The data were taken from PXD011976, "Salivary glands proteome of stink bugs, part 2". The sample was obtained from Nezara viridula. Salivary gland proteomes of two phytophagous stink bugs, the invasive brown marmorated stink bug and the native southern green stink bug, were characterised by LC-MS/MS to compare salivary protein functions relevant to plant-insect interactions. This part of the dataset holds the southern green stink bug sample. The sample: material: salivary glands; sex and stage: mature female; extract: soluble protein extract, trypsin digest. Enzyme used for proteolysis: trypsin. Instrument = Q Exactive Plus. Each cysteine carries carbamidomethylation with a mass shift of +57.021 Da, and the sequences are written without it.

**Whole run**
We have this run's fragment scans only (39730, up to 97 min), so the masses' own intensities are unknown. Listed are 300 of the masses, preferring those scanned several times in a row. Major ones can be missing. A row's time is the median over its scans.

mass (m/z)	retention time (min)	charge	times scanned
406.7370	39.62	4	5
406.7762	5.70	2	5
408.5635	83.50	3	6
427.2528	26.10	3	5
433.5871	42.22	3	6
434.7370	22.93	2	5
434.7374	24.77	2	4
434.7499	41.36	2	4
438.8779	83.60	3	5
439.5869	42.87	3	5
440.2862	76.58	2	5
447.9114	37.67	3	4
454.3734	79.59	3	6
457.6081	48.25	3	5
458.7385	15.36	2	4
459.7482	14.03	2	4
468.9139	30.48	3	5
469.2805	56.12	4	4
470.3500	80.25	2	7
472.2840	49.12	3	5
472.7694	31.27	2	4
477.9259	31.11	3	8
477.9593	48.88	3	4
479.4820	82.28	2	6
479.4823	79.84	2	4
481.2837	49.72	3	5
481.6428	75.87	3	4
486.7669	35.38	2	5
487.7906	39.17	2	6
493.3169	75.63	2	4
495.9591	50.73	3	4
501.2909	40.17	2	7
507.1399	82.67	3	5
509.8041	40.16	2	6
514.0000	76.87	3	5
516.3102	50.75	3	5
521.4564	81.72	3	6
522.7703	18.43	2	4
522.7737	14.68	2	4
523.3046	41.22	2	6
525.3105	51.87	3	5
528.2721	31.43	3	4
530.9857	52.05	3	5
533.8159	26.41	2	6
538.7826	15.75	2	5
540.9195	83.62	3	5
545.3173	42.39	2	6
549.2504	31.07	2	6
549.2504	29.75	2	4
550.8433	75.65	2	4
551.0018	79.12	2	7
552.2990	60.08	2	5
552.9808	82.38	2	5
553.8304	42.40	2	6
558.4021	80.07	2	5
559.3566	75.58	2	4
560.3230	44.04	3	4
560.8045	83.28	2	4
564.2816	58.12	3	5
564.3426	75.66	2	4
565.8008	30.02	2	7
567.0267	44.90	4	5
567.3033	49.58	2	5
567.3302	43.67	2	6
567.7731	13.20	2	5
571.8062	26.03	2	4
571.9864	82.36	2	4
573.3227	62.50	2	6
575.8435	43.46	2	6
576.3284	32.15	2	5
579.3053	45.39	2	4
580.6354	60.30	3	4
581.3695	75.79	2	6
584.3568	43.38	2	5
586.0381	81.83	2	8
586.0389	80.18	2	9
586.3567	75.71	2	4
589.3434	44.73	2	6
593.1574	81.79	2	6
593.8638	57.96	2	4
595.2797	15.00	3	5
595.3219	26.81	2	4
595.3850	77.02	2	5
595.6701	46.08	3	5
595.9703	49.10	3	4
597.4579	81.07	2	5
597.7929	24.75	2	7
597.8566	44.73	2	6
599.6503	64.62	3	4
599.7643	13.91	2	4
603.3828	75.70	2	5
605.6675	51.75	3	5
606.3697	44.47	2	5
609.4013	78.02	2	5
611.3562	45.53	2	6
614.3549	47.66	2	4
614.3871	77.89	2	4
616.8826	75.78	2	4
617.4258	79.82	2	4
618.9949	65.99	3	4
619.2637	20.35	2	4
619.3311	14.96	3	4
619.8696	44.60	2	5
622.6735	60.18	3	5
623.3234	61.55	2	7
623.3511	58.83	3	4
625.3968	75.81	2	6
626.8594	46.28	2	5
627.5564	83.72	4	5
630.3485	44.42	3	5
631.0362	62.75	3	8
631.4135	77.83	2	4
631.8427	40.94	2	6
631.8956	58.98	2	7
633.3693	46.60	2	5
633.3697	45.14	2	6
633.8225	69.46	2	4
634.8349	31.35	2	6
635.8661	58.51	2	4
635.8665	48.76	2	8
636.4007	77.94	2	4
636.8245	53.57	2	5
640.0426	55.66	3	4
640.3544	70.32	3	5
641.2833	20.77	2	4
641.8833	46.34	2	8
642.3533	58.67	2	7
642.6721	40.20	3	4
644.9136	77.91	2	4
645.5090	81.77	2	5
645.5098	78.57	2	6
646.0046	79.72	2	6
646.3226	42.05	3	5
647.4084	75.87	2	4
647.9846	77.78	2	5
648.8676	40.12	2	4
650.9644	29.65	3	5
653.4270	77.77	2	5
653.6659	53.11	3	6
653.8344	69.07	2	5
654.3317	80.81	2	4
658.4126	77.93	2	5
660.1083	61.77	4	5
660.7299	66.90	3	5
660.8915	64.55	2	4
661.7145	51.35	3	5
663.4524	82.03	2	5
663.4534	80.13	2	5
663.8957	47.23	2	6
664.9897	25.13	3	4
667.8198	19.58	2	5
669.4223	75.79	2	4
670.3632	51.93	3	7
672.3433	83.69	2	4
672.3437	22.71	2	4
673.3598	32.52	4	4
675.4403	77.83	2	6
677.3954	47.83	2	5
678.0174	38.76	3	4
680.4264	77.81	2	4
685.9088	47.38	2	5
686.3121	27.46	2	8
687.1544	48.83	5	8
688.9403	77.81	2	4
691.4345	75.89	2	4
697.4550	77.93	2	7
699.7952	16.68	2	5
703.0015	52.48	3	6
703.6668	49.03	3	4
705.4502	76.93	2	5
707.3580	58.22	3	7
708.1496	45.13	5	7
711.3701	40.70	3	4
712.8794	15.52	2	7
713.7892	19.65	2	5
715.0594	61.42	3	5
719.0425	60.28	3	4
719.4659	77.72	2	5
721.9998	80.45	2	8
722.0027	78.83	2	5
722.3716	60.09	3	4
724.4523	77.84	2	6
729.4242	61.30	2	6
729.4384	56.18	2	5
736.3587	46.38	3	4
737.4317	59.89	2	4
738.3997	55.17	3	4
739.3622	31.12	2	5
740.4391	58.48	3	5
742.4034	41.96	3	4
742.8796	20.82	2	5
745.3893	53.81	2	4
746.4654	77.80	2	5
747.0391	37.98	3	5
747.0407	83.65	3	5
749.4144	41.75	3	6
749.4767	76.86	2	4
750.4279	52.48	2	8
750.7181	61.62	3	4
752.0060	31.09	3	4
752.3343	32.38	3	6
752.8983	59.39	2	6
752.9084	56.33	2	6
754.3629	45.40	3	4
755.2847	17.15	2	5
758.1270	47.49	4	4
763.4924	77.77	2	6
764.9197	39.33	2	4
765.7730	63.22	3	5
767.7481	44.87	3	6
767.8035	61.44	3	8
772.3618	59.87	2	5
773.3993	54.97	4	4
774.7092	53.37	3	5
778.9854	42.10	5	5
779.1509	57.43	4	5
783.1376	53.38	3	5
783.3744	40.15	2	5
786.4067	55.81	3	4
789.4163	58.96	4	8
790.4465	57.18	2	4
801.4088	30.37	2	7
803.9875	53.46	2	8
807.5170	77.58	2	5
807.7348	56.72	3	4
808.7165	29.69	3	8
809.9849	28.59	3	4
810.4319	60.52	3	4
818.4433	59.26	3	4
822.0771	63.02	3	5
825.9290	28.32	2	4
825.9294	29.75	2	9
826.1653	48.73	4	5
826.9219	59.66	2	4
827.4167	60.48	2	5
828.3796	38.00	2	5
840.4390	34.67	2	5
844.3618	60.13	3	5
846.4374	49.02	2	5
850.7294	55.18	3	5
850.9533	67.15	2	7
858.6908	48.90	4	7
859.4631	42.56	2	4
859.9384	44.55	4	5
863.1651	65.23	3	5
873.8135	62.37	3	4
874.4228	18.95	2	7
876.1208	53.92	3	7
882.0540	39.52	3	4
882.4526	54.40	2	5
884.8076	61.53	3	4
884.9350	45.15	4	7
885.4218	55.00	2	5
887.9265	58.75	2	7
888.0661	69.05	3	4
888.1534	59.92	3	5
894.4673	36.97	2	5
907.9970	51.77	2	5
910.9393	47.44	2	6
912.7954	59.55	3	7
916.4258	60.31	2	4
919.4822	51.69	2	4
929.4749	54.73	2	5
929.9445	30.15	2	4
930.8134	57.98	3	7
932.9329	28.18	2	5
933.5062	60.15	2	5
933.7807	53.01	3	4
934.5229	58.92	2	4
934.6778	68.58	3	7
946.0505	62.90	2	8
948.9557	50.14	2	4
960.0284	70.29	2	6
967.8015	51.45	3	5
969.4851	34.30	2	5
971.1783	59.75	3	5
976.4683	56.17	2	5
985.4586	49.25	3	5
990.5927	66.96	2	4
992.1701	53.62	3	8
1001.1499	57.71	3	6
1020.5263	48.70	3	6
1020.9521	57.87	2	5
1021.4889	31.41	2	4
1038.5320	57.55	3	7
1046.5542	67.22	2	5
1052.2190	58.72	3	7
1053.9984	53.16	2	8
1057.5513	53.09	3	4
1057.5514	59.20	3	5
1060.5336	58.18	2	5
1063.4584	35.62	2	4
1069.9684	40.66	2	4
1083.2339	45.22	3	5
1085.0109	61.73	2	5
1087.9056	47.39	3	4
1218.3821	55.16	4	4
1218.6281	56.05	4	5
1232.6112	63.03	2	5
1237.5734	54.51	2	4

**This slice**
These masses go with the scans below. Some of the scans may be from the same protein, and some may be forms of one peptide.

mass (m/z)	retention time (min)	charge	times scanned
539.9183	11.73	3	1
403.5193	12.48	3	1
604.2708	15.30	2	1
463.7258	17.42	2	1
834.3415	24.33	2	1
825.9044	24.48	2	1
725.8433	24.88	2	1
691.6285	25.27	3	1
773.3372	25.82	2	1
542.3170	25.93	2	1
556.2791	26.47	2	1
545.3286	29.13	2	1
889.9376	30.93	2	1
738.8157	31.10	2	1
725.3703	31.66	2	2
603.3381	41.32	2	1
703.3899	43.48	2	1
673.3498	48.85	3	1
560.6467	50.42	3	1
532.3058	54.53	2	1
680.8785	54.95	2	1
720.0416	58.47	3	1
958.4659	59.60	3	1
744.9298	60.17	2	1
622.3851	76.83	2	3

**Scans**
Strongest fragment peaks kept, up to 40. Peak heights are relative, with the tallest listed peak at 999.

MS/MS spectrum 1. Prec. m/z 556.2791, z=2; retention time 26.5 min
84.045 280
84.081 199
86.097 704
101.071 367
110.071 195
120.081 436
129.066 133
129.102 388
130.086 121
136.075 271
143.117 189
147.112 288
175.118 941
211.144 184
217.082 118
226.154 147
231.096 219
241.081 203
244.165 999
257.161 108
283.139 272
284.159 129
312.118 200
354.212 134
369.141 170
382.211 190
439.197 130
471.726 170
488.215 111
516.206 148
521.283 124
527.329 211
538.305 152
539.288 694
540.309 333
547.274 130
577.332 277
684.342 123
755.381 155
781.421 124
First choice: EEAGFYAVPK selected as M+1
Match probability: 0.90
Other candidates: -
Protein: Nucleolar GTP-binding protein 1 (NEZAVI_LOCUS12353, A0A9P0HLA3)
What each peak is: 84.045 E-H2O immonium | 84.081 K-NH3 immonium | 120.081 F immonium | 129.102 y1-H2O+ | 130.086 y1-NH3+ | 136.075 Y immonium | 147.112 y1+ | 226.154 y2-H2O+ | 231.096 a2+ | 241.081 b2-H2O+ | 244.165 y2+ | 312.118 b3-H2O+ | 369.141 b4-H2O+ | 439.197 AGFY internal | 516.206 b5-H2O+ | 547.274 precursor-NH3++ | 577.332 y5+ | 781.421 y7+

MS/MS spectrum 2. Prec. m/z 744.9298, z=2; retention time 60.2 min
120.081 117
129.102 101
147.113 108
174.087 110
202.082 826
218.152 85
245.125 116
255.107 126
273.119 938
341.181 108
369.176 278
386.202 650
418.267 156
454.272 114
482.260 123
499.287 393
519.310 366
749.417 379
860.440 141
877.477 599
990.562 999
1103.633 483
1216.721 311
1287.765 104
First choice: NSALLIQMVTSLAK
Match probability: 0.99
Other candidates: -
Protein: MYND-type domain-containing protein (NEZAVI_LOCUS12038, A0A9P0HKM2)
What each peak is: 129.102 y1-H2O+ | 147.113 y1+ | 174.087 a2+ | 202.082 b2+ | 218.152 y2+ | 245.125 a3+ | 255.107 b3-H2O+ | 273.119 b3+ | 369.176 b4-NH3+ | 386.202 b4+ | 418.267 y4+ | 482.260 b5-NH3+ | 499.287 b5+ | 519.310 y5+ | 749.417 y7+ | 860.440 y8-NH3+ | 877.477 y8+ | 990.562 y9+ | 1103.633 y10+ | 1216.721 y11+ | 1287.765 y12+

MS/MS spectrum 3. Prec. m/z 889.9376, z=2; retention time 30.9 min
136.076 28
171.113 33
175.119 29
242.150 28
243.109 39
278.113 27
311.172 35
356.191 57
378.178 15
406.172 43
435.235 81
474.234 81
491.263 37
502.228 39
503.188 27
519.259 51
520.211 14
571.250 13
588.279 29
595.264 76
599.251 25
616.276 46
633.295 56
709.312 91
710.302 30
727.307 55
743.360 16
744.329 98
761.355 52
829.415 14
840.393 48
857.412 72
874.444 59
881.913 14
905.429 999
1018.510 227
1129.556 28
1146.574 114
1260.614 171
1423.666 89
First choice: LGANYNQLPVNCPYR
Match probability: 0.99
Other candidates: -
Protein: Catalase (NEZAVI_LOCUS596, A0A9P0DZT8)
What each peak is: 136.076 Y immonium | 171.113 b2+ | 175.119 y1+ | 242.150 b3+ | 243.109 NQ internal | 278.113 NY internal | 311.172 PVN internal | 356.191 b4+ | 406.172 YNQ internal | 435.235 y3+ | 491.263 a5+ | 502.228 b5-NH3+ | 519.259 b5+ | 520.211 NYNQ internal | 595.264 y4+ | 616.276 b6-NH3+ | 633.295 b6+ | 709.312 y5+ | 744.329 b7-NH3+ | 761.355 b7+ | 857.412 b8-NH3+ | 874.444 b8+ | 905.429 y7+ | 1018.510 y8+ | 1129.556 y9-NH3+ | 1146.574 y9+ | 1260.614 y10+ | 1423.666 y11+

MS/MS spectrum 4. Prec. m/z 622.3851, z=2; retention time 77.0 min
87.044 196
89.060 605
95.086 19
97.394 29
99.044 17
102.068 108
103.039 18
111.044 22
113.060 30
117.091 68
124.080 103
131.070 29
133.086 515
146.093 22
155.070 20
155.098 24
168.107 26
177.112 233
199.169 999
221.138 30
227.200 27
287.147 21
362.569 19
First choice: none found

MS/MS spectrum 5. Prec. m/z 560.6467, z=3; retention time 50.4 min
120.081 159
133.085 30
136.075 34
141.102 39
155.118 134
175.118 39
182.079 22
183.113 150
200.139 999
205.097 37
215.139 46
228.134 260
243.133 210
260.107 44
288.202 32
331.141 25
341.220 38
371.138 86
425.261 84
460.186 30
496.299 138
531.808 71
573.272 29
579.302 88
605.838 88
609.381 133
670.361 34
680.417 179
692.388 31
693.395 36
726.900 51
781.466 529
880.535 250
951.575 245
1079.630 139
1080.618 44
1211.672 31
First choice: NIIEMQAVTALAHLR
Match probability: 0.99
Other candidates: -
Protein: Nucleolar GTP-binding protein 1 (NEZAVI_LOCUS12353, A0A9P0HLA3)
What each peak is: 175.118 y1+ | 200.139 a2+ | 215.139 IE-CO internal | 228.134 b2+ | 243.133 IE internal | 260.107 MQ internal | 288.202 y2+ | 331.141 MQA internal | 341.220 b3+ | 425.261 y3+ | 460.186 EMQA internal | 496.299 y4+ | 531.808 y10-NH3++ | 605.838 y11++ | 609.381 y5+ | 670.361 y12++ | 680.417 y6+ | 726.900 y13++ | 781.466 y7+ | 880.535 y8+ | 951.575 y9+ | 1079.630 y10+

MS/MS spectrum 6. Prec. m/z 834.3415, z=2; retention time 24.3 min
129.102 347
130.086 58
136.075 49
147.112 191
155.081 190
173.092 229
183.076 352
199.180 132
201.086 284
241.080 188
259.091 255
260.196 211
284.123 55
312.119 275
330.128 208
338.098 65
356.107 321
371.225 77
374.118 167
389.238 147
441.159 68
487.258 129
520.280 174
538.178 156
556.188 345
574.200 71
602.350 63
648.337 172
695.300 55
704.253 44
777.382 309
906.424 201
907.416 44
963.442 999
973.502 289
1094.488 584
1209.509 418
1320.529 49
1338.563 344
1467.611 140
First choice: EAEEDMGEEQMEIK
Match probability: 0.99
Other candidates: -
Protein: Nucleolar GTP-binding protein 1 (NEZAVI_LOCUS12353, A0A9P0HLA3)
What each peak is: 129.102 y1-H2O+ | 130.086 y1-NH3+ | 147.112 y1+ | 173.092 a2+ | 183.076 b2-H2O+ | 201.086 b2+ | 241.080 EE-H2O internal | 259.091 EE internal | 260.196 y2+ | 312.119 b3-H2O+ | 330.128 b3+ | 356.107 EED-H2O internal | 371.225 y3-H2O+ | 374.118 EED internal | 389.238 y3+ | 441.159 b4-H2O+ | 520.280 y4+ | 556.188 b5-H2O+ | 574.200 b5+ | 648.337 y5+ | 777.382 y6+ | 906.424 y7+ | 963.442 y8+ | 1094.488 y9+ | 1209.509 y10+ | 1320.529 y11-H2O+ | 1338.563 y11+ | 1467.611 y12+

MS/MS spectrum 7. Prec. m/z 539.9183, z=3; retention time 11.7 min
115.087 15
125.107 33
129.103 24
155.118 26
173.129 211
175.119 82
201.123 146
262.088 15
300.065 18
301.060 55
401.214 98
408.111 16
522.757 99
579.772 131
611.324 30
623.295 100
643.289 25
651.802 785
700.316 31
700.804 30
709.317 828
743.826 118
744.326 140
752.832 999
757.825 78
First choice: LSDGSNCQQARPER
Match probability: 0.99
Other candidates: -
Protein: CSD domain-containing protein (NEZAVI_LOCUS6492, A0A9P0MMM5)
What each peak is: 173.129 a2+ | 175.119 y1+ | 201.123 b2+ | 401.214 y3+ | 522.757 y8++ | 579.772 y9++ | 611.324 y5-NH3+ | 623.295 y10++ | 643.289 y11-NH3++ | 651.802 y11++ | 700.316 y12-H2O++ | 700.804 y12-NH3++ | 709.317 y12++ | 743.826 y13-H2O++ | 744.326 y13-NH3++ | 752.832 y13++

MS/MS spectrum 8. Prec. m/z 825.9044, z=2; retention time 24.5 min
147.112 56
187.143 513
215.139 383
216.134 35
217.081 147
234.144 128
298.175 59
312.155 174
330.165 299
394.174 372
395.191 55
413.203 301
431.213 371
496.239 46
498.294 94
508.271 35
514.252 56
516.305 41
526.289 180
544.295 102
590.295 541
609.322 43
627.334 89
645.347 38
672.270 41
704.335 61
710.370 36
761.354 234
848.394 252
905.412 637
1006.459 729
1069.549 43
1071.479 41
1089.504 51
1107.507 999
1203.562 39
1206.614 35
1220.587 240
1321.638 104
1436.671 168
First choice: TLDTLTTGSGNPVCSK
Match probability: 0.99
Other candidates: -
Protein: Catalase (NEZAVI_LOCUS596, A0A9P0DZT8)
What each peak is: 147.112 y1+ | 187.143 a2+ | 215.139 b2+ | 216.134 y2-H2O+ | 217.081 DT internal | 234.144 y2+ | 312.155 b3-H2O+ | 330.165 b3+ | 394.174 y3+ | 413.203 b4-H2O+ | 431.213 b4+ | 516.305 a5+ | 526.289 b5-H2O+ | 544.295 b5+ | 590.295 y5+ | 627.334 b6-H2O+ | 645.347 b6+ | 704.335 y6+ | 761.354 y7+ | 848.394 y8+ | 905.412 y9+ | 1006.459 y10+ | 1089.504 y11-H2O+ | 1107.507 y11+ | 1203.562 y12-NH3+ | 1220.587 y12+ | 1321.638 y13+ | 1436.671 y14+

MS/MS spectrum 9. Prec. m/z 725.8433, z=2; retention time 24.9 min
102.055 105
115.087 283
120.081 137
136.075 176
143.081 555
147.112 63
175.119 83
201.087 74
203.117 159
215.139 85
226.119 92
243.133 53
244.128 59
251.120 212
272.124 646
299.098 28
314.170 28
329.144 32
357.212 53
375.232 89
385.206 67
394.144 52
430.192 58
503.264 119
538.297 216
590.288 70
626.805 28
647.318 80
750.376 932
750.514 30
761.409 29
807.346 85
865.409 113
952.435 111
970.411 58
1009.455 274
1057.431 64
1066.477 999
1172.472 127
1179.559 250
First choice: AAELGGSDPDYSIR
Match probability: 0.99
Other candidates: -
Protein: Catalase (NEZAVI_LOCUS596, A0A9P0DZT8)
What each peak is: 102.055 E immonium | 115.087 a2+ | 136.075 Y immonium | 143.081 b2+ | 175.119 y1+ | 201.087 AE internal | 215.139 EL-CO internal | 243.133 EL internal | 244.128 a3+ | 272.124 b3+ | 314.170 AEL internal | 357.212 a4+ | 375.232 y3+ | 385.206 b4+ | 538.297 y4+ | 590.288 y11++ | 750.376 y6+ | 865.409 y7+ | 952.435 y8+ | 1009.455 y9+ | 1066.477 y10+ | 1179.559 y11+

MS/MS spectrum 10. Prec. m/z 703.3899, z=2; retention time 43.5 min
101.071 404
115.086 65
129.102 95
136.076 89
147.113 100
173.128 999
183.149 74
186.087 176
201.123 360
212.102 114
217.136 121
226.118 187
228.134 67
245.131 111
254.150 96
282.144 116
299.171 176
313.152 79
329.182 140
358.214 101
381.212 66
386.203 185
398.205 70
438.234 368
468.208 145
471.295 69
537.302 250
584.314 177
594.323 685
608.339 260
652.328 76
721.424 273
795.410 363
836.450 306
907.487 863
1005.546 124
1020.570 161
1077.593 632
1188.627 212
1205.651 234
First choice: no reliable match

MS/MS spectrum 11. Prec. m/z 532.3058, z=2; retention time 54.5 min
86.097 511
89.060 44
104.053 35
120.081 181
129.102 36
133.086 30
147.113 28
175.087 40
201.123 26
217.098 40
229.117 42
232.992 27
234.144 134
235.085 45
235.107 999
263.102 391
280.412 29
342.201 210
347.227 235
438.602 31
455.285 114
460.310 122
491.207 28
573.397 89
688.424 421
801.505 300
First choice: DFIDIILSK
Match probability: 0.99
Other candidates: -
Protein: Nucleolar GTP-binding protein 1 (NEZAVI_LOCUS12353, A0A9P0HLA3)
What each peak is: 86.097 L/I immonium | 120.081 F immonium | 129.102 y1-H2O+ | 147.113 y1+ | 201.123 LS internal | 229.117 ID internal | 234.144 y2+ | 235.107 a2+ | 263.102 b2+ | 342.201 IDI internal | 347.227 y3+ | 455.285 IDII internal | 460.310 y4+ | 491.207 b4+ | 573.397 y5+ | 688.424 y6+ | 801.505 y7+

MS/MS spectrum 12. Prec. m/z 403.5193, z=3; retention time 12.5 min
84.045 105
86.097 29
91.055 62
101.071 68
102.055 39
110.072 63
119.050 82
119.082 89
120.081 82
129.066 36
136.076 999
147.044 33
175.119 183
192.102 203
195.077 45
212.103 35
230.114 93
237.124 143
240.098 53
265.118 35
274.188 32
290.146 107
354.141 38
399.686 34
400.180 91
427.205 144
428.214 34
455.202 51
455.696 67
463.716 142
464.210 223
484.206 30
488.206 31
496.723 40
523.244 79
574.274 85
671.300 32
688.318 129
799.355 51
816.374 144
First choice: YTQQNFHDR
Match probability: 0.99
Other candidates: -
Protein: Nucleolar GTP-binding protein 1 (NEZAVI_LOCUS12353, A0A9P0HLA3)
What each peak is: 84.045 Q-NH3 immonium | 101.071 Q immonium | 110.072 H immonium | 120.081 F immonium | 136.076 Y immonium | 175.119 y1+ | 212.103 TQ-H2O internal | 230.114 TQ internal | 237.124 a2+ | 265.118 b2+ | 290.146 y2+ | 399.686 y6-H2O++ | 400.180 y6-NH3++ | 427.205 y3+ | 463.716 y7-H2O++ | 464.210 y7-NH3++ | 523.244 y8++ | 574.274 y4+ | 688.318 y5+ | 799.355 y6-NH3+ | 816.374 y6+

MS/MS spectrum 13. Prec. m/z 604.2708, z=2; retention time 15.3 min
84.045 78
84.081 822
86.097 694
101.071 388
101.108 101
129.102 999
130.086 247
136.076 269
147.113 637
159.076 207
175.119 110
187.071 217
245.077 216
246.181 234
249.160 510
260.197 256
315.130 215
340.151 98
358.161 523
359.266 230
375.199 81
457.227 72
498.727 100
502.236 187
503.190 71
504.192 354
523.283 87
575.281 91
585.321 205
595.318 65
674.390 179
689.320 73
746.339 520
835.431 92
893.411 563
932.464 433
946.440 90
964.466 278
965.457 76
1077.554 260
First choice: GEQFGNAEAER
Match probability: 0.99
Other candidates: -
Protein: LIM zinc-binding domain-containing protein (NEZAVI_LOCUS4570, A0A9P0H485)
What each peak is: 84.045 E-H2O immonium | 101.071 Q immonium | 159.076 a2+ | 175.119 y1+ | 187.071 b2+ | 315.130 b3+ | 375.199 y3+ | 502.236 y9-H2O++ | 575.281 y5+ | 689.320 y6+ | 746.339 y7+ | 893.411 y8+

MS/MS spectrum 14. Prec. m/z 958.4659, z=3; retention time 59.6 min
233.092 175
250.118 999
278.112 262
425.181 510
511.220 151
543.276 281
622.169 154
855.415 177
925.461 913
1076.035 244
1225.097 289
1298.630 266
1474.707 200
First choice: NYFAEVEQIAFSPAHMIPGVEPSPDK
Match probability: 0.60
Other candidates: -
Protein: Catalase (NEZAVI_LOCUS596, A0A9P0DZT8), if the peptide is right
What each peak is: 250.118 a2+ | 278.112 b2+ | 425.181 b3+ | 511.220 YFAE internal | 543.276 y5+ | 925.461 y9+ | 1225.097 y23++ | 1298.630 y24++ | 1474.707 y14+

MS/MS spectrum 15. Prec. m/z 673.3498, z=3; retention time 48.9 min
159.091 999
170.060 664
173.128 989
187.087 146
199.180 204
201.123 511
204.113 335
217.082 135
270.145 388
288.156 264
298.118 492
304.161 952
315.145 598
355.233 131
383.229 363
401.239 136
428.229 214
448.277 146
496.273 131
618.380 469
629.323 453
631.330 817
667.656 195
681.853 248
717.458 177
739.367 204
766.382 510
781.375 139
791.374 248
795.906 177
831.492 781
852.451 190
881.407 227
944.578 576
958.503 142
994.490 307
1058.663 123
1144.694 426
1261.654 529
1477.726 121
First choice: WQLIDTPGILDHPLDER
Match probability: 0.99
Other candidates: -
Protein: Nucleolar GTP-binding protein 1 (NEZAVI_LOCUS12353, A0A9P0HLA3)
What each peak is: 159.091 W immonium | 217.082 DT internal | 298.118 b2-NH3+ | 304.161 y2+ | 315.145 b2+ | 355.233 QLI internal | 428.229 b3+ | 496.273 PGILD internal | 629.323 y5+ | 631.330 y11++ | 681.853 y12++ | 739.367 y13++ | 766.382 y6+ | 795.906 y14++ | 852.451 y15++ | 881.407 y7+ | 994.490 y8+ | 1261.654 y11+ | 1477.726 y13+
Another precursor seems to contribute: SLSLINVGLTSLK, 2+, precursor 672.91. Ions: 201.123 b2+ | 288.156 b3+ | 401.239 b4+ | 448.277 y4+ | 618.380 y6+ | 831.492 y8+ | 944.578 y9+ | 1144.694 y11+

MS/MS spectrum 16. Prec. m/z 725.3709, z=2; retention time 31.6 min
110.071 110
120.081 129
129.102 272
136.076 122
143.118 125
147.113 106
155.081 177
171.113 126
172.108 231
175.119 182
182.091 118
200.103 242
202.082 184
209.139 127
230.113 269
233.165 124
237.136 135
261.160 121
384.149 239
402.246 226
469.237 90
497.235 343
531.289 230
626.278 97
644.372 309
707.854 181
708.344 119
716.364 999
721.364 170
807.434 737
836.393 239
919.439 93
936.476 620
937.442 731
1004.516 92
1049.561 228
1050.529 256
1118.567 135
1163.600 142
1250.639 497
First choice: QASNLEYLEQVR
Match probability: 0.99
Other candidates: -
Protein: Nucleolar GTP-binding protein 1 (NEZAVI_LOCUS12353, A0A9P0HLA3)
What each peak is: 136.076 Y immonium | 172.108 a2+ | 175.119 y1+ | 182.091 b2-H2O+ | 200.103 b2+ | 202.082 SN internal | 384.149 b4-NH3+ | 402.246 y3+ | 497.235 b5-NH3+ | 531.289 y4+ | 626.278 b6-NH3+ | 644.372 y5+ | 716.364 precursor-H2O++ | 807.434 y6+ | 936.476 y7+ | 1049.561 y8+ | 1163.600 y9+ | 1250.639 y10+

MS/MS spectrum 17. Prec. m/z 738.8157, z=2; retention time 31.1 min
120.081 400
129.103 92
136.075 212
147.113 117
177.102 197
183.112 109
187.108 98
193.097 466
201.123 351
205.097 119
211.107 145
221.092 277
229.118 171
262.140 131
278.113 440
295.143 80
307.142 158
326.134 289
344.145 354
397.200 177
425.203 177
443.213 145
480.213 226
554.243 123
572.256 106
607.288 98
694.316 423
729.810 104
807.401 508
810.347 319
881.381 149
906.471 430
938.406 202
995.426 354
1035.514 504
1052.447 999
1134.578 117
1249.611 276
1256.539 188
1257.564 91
First choice: GYGFGGGAGCLSMDK
Match probability: 0.99
Other candidates: -
Protein: LIM zinc-binding domain-containing protein (NEZAVI_LOCUS4570, A0A9P0H485)
What each peak is: 120.081 F immonium | 129.103 y1-H2O+ | 136.075 Y immonium | 147.113 y1+ | 177.102 GF-CO internal | 183.112 LS-H2O internal | 193.097 a2+ | 201.123 LS internal | 205.097 GF internal | 221.092 b2+ | 262.140 y2+ | 278.113 b3+ | 480.213 y4+ | 729.810 precursor-H2O++ | 810.347 y7+ | 881.381 y8+ | 938.406 y9+ | 995.426 y10+ | 1052.447 y11+ | 1256.539 y13+
Another precursor seems to contribute: EVDVEVISNSVCK, 2+, precursor 739.36. Ions: 229.118 b2+ | 307.142 y2+ | 344.145 b3+ | 443.213 b4+ | 572.256 b5+ | 607.288 y5+ | 694.316 y6+ | 807.401 y7+ | 906.471 y8+ | 1035.514 y9+ | 1134.578 y10+ | 1249.611 y11+

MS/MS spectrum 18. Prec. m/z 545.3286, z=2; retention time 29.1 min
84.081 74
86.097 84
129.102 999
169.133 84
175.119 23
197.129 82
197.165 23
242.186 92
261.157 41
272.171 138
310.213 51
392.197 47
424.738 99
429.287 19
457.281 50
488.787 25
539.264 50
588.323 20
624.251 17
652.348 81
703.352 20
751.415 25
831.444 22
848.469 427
First choice: KLKETTELK
Match probability: 0.60
Other candidates: -
Protein: C2H2-type domain-containing protein (NEZAVI_LOCUS12651, A0A9P0MR60), if the peptide is right
What each peak is: 84.081 K-NH3 immonium | 86.097 L/I immonium | 129.102 y1-H2O+ | 242.186 b2+ | 424.738 y7++ | 703.352 y6-NH3+ | 831.444 y7-NH3+ | 848.469 y7+

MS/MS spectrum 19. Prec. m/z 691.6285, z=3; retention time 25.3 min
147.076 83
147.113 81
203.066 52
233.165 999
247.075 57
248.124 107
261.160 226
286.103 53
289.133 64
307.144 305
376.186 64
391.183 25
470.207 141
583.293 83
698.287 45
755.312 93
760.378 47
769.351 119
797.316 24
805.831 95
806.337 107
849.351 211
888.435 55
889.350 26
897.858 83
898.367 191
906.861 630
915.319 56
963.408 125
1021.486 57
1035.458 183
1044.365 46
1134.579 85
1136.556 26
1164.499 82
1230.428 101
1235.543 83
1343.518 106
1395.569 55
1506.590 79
First choice: FLDSTNCAEHEGELYCK
Match probability: 0.99
Other candidates: -
Protein: LIM zinc-binding domain-containing protein (NEZAVI_LOCUS4570, A0A9P0H485)
What each peak is: 147.113 y1+ | 203.066 DS internal | 233.165 a2+ | 261.160 b2+ | 289.133 y2-H2O+ | 307.144 y2+ | 376.186 b3+ | 470.207 y3+ | 583.293 y4+ | 698.287 y11++ | 755.312 y12++ | 769.351 y6+ | 797.316 y13-NH3++ | 805.831 y13++ | 806.337 y13++ M+1 | 849.351 y14++ | 897.858 y15-H2O++ | 906.861 y15++ | 963.408 y16++ | 1035.458 y8+ | 1164.499 y9+ | 1235.543 y10+ | 1395.569 y11+

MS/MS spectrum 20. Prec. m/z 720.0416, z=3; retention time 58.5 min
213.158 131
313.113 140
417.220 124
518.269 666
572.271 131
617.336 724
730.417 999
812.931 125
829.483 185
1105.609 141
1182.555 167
First choice: DGASLQPGDLVEFVIVTNQR
Match probability: 0.90
Other candidates: -
Protein: CSD domain-containing protein (NEZAVI_LOCUS6492, A0A9P0MMM5)
What each peak is: 213.158 LV internal | 313.113 b4-H2O+ | 417.220 y3+ | 518.269 y4+ | 572.271 b6+ | 617.336 y5+ | 730.417 y6+ | 829.483 y7+ | 1105.609 y9+ | 1182.555 b12+

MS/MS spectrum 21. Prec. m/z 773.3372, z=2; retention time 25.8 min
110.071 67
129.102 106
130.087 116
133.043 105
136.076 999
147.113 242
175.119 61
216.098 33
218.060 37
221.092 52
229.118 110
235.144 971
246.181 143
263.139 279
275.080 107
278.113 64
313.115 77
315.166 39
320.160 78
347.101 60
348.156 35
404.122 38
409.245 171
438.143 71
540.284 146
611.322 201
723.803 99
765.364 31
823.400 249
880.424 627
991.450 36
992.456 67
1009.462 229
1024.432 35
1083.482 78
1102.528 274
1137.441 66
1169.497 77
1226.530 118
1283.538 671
First choice: VYGGCEGPDAMYVK
Match probability: 0.99
Other candidates: -
Protein: Elongin-C (NEZAVI_LOCUS10421, A0A9P0HG37)
What each peak is: 129.102 y1-H2O+ | 130.087 y1-NH3+ | 133.043 C(cam) immonium | 136.076 Y immonium | 147.113 y1+ | 218.060 GC internal | 221.092 YG internal | 235.144 a2+ | 246.181 y2+ | 263.139 b2+ | 275.080 GGC internal | 278.113 YGG internal | 320.160 b3+ | 347.101 GCE internal | 404.122 GGCE internal | 409.245 y3+ | 438.143 YGGC internal | 540.284 y4+ | 611.322 y5+ | 723.803 y13++ | 823.400 y7+ | 880.424 y8+ | 991.450 y9-H2O+ | 1009.462 y9+ | 1137.441 b11+ | 1169.497 y10+ | 1283.538 y12+

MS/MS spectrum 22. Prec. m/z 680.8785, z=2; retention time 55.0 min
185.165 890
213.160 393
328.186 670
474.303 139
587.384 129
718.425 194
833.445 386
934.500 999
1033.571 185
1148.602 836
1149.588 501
First choice: VLDVTDMISVLR
Match probability: 0.99
Other candidates: -
Protein: Protein detached (NEZAVI_LOCUS11706, A0A9P0MSK7)
What each peak is: 185.165 a2+ | 213.160 b2+ | 328.186 b3+ | 474.303 y4+ | 587.384 y5+ | 718.425 y6+ | 833.445 y7+ | 934.500 y8+ | 1033.571 y9+ | 1148.602 y10+

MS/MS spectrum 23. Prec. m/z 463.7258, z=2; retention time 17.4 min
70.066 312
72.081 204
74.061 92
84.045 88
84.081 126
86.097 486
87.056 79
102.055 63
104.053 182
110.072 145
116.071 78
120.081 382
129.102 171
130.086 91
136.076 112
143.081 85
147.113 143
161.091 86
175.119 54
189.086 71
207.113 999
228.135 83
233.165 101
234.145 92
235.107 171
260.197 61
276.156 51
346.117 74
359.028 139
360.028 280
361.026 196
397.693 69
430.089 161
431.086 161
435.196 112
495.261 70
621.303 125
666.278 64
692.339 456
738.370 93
First choice: SFACNISK
Match probability: 0.98
Other candidates: -
Protein: CSD domain-containing protein (NEZAVI_LOCUS6492, A0A9P0MMM5)
What each peak is: 84.081 K-NH3 immonium | 86.097 L/I immonium | 87.056 N immonium | 120.081 F immonium | 129.102 y1-H2O+ | 130.086 y1-NH3+ | 147.113 y1+ | 207.113 a2+ | 228.135 NI internal | 234.145 y2+ | 235.107 b2+ | 346.117 ACN internal | 621.303 y5+ | 692.339 y6+

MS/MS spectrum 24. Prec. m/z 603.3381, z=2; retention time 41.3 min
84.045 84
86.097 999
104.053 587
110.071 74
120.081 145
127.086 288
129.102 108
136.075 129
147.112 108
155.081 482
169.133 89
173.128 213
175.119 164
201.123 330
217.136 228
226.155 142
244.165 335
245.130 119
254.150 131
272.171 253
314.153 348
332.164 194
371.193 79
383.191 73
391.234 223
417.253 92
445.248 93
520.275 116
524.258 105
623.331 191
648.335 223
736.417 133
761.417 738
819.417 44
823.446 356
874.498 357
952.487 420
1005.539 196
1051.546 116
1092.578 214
First choice: LSMIIQEFPK
Match probability: 0.90
Other candidates: -
Protein: Nucleolar GTP-binding protein 1 (NEZAVI_LOCUS12353, A0A9P0HLA3)
What each peak is: 84.045 E-H2O immonium | 86.097 L/I immonium | 104.053 M immonium | 120.081 F immonium | 129.102 y1-H2O+ | 147.112 y1+ | 173.128 a2+ | 201.123 b2+ | 217.136 MI-CO internal | 226.155 y2-H2O+ | 244.165 y2+ | 245.130 MI internal | 314.153 b3-H2O+ | 332.164 b3+ | 371.193 IQE internal | 391.234 y3+ | 417.253 a4+ | 445.248 b4+ | 520.275 y4+ | 648.335 y5+ | 761.417 y6+ | 874.498 y7+ | 1005.539 y8+ | 1092.578 y9+

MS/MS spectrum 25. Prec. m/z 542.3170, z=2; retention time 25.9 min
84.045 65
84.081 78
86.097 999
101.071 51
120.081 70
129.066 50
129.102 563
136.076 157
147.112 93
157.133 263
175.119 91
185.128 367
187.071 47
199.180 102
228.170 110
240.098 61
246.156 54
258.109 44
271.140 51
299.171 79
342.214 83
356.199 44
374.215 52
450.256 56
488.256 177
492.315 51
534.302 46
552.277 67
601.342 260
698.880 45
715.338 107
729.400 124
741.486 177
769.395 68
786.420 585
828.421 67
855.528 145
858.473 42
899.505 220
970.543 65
First choice: LALGQLNQAR
Match probability: 0.99
Other candidates: -
Protein: Nucleolar GTP-binding protein 1 (NEZAVI_LOCUS12353, A0A9P0HLA3)
What each peak is: 84.045 Q-NH3 immonium | 86.097 L/I immonium | 101.071 Q immonium | 157.133 a2+ | 175.119 y1+ | 185.128 b2+ | 246.156 y2+ | 299.171 LGQ internal | 374.215 y3+ | 450.256 y8++ | 488.256 y4+ | 601.342 y5+ | 729.400 y6+ | 769.395 y7-NH3+ | 786.420 y7+ | 899.505 y8+ | 970.543 y9+

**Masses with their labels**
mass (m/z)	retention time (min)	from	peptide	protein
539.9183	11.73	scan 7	LSDGSNCQQARPER	CSD domain-containing protein (A0A9P0MMM5)
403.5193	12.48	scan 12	YTQQNFHDR	Nucleolar GTP-binding protein 1 (A0A9P0HLA3)
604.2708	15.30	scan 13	GEQFGNAEAER	LIM zinc-binding domain-containing protein (A0A9P0H485)
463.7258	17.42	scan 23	SFACNISK	CSD domain-containing protein (A0A9P0MMM5)
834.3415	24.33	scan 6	EAEEDMGEEQMEIK	Nucleolar GTP-binding protein 1 (A0A9P0HLA3)
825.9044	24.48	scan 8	TLDTLTTGSGNPVCSK	Catalase (A0A9P0DZT8)
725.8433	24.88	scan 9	AAELGGSDPDYSIR	Catalase (A0A9P0DZT8)
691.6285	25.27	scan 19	FLDSTNCAEHEGELYCK	LIM zinc-binding domain-containing protein (A0A9P0H485)
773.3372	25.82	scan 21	VYGGCEGPDAMYVK	Elongin-C (A0A9P0HG37)
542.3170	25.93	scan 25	LALGQLNQAR	Nucleolar GTP-binding protein 1 (A0A9P0HLA3)
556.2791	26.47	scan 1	EEAGFYAVPK selected as M+1	Nucleolar GTP-binding protein 1 (A0A9P0HLA3)
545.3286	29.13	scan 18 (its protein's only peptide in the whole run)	KLKETTELK (uncertain)	C2H2-type domain-containing protein (A0A9P0MR60), if the peptide is right (rests on one peptide)
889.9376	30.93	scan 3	LGANYNQLPVNCPYR	Catalase (A0A9P0DZT8)
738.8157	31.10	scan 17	GYGFGGGAGCLSMDK	LIM zinc-binding domain-containing protein (A0A9P0H485)
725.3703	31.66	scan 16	QASNLEYLEQVR	Nucleolar GTP-binding protein 1 (A0A9P0HLA3)
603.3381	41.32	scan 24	LSMIIQEFPK	Nucleolar GTP-binding protein 1 (A0A9P0HLA3)
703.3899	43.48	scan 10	unknown	-
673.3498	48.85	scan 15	WQLIDTPGILDHPLDER	Nucleolar GTP-binding protein 1 (A0A9P0HLA3)
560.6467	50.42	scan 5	NIIEMQAVTALAHLR	Nucleolar GTP-binding protein 1 (A0A9P0HLA3)
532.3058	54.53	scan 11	DFIDIILSK	Nucleolar GTP-binding protein 1 (A0A9P0HLA3)
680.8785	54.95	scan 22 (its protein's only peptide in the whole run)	VLDVTDMISVLR	Protein detached (A0A9P0MSK7) (rests on one peptide)
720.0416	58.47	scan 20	DGASLQPGDLVEFVIVTNQR	CSD domain-containing protein (A0A9P0MMM5)
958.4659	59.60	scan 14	NYFAEVEQIAFSPAHMIPGVEPSPDK (uncertain)	Catalase (A0A9P0DZT8), if the peptide is right
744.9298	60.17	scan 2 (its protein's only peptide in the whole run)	NSALLIQMVTSLAK	MYND-type domain-containing protein (A0A9P0HKM2) (rests on one peptide)
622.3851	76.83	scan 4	unknown	-

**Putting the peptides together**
- Scans 1, 5, 6, 11, 12, 15, 16, 24 and 25: 9 peptides of Nucleolar GTP-binding protein 1 (NEZAVI_LOCUS12353, A0A9P0HLA3). These scans cover residues 17-25, 53-71, 94-103, 144-155, 217-248, 391-404 and 470-479 of its 646 residues.
- Scans 3, 8 and 9: 3 peptides of Catalase (NEZAVI_LOCUS596, A0A9P0DZT8). These scans cover residues 19-34, 246-259 and 362-376 of its 503 residues. Scan 14 may belong here too.
- Scans 7, 20 and 23: 3 peptides of CSD domain-containing protein (NEZAVI_LOCUS6492, A0A9P0MMM5). These scans cover residues 836-855 and 859-880 of its 926 residues.
- Scans 13, 17 and 19: 3 peptides of LIM zinc-binding domain-containing protein (NEZAVI_LOCUS4570, A0A9P0H485). These scans cover residues 44-60 and 71-96 of its 492 residues.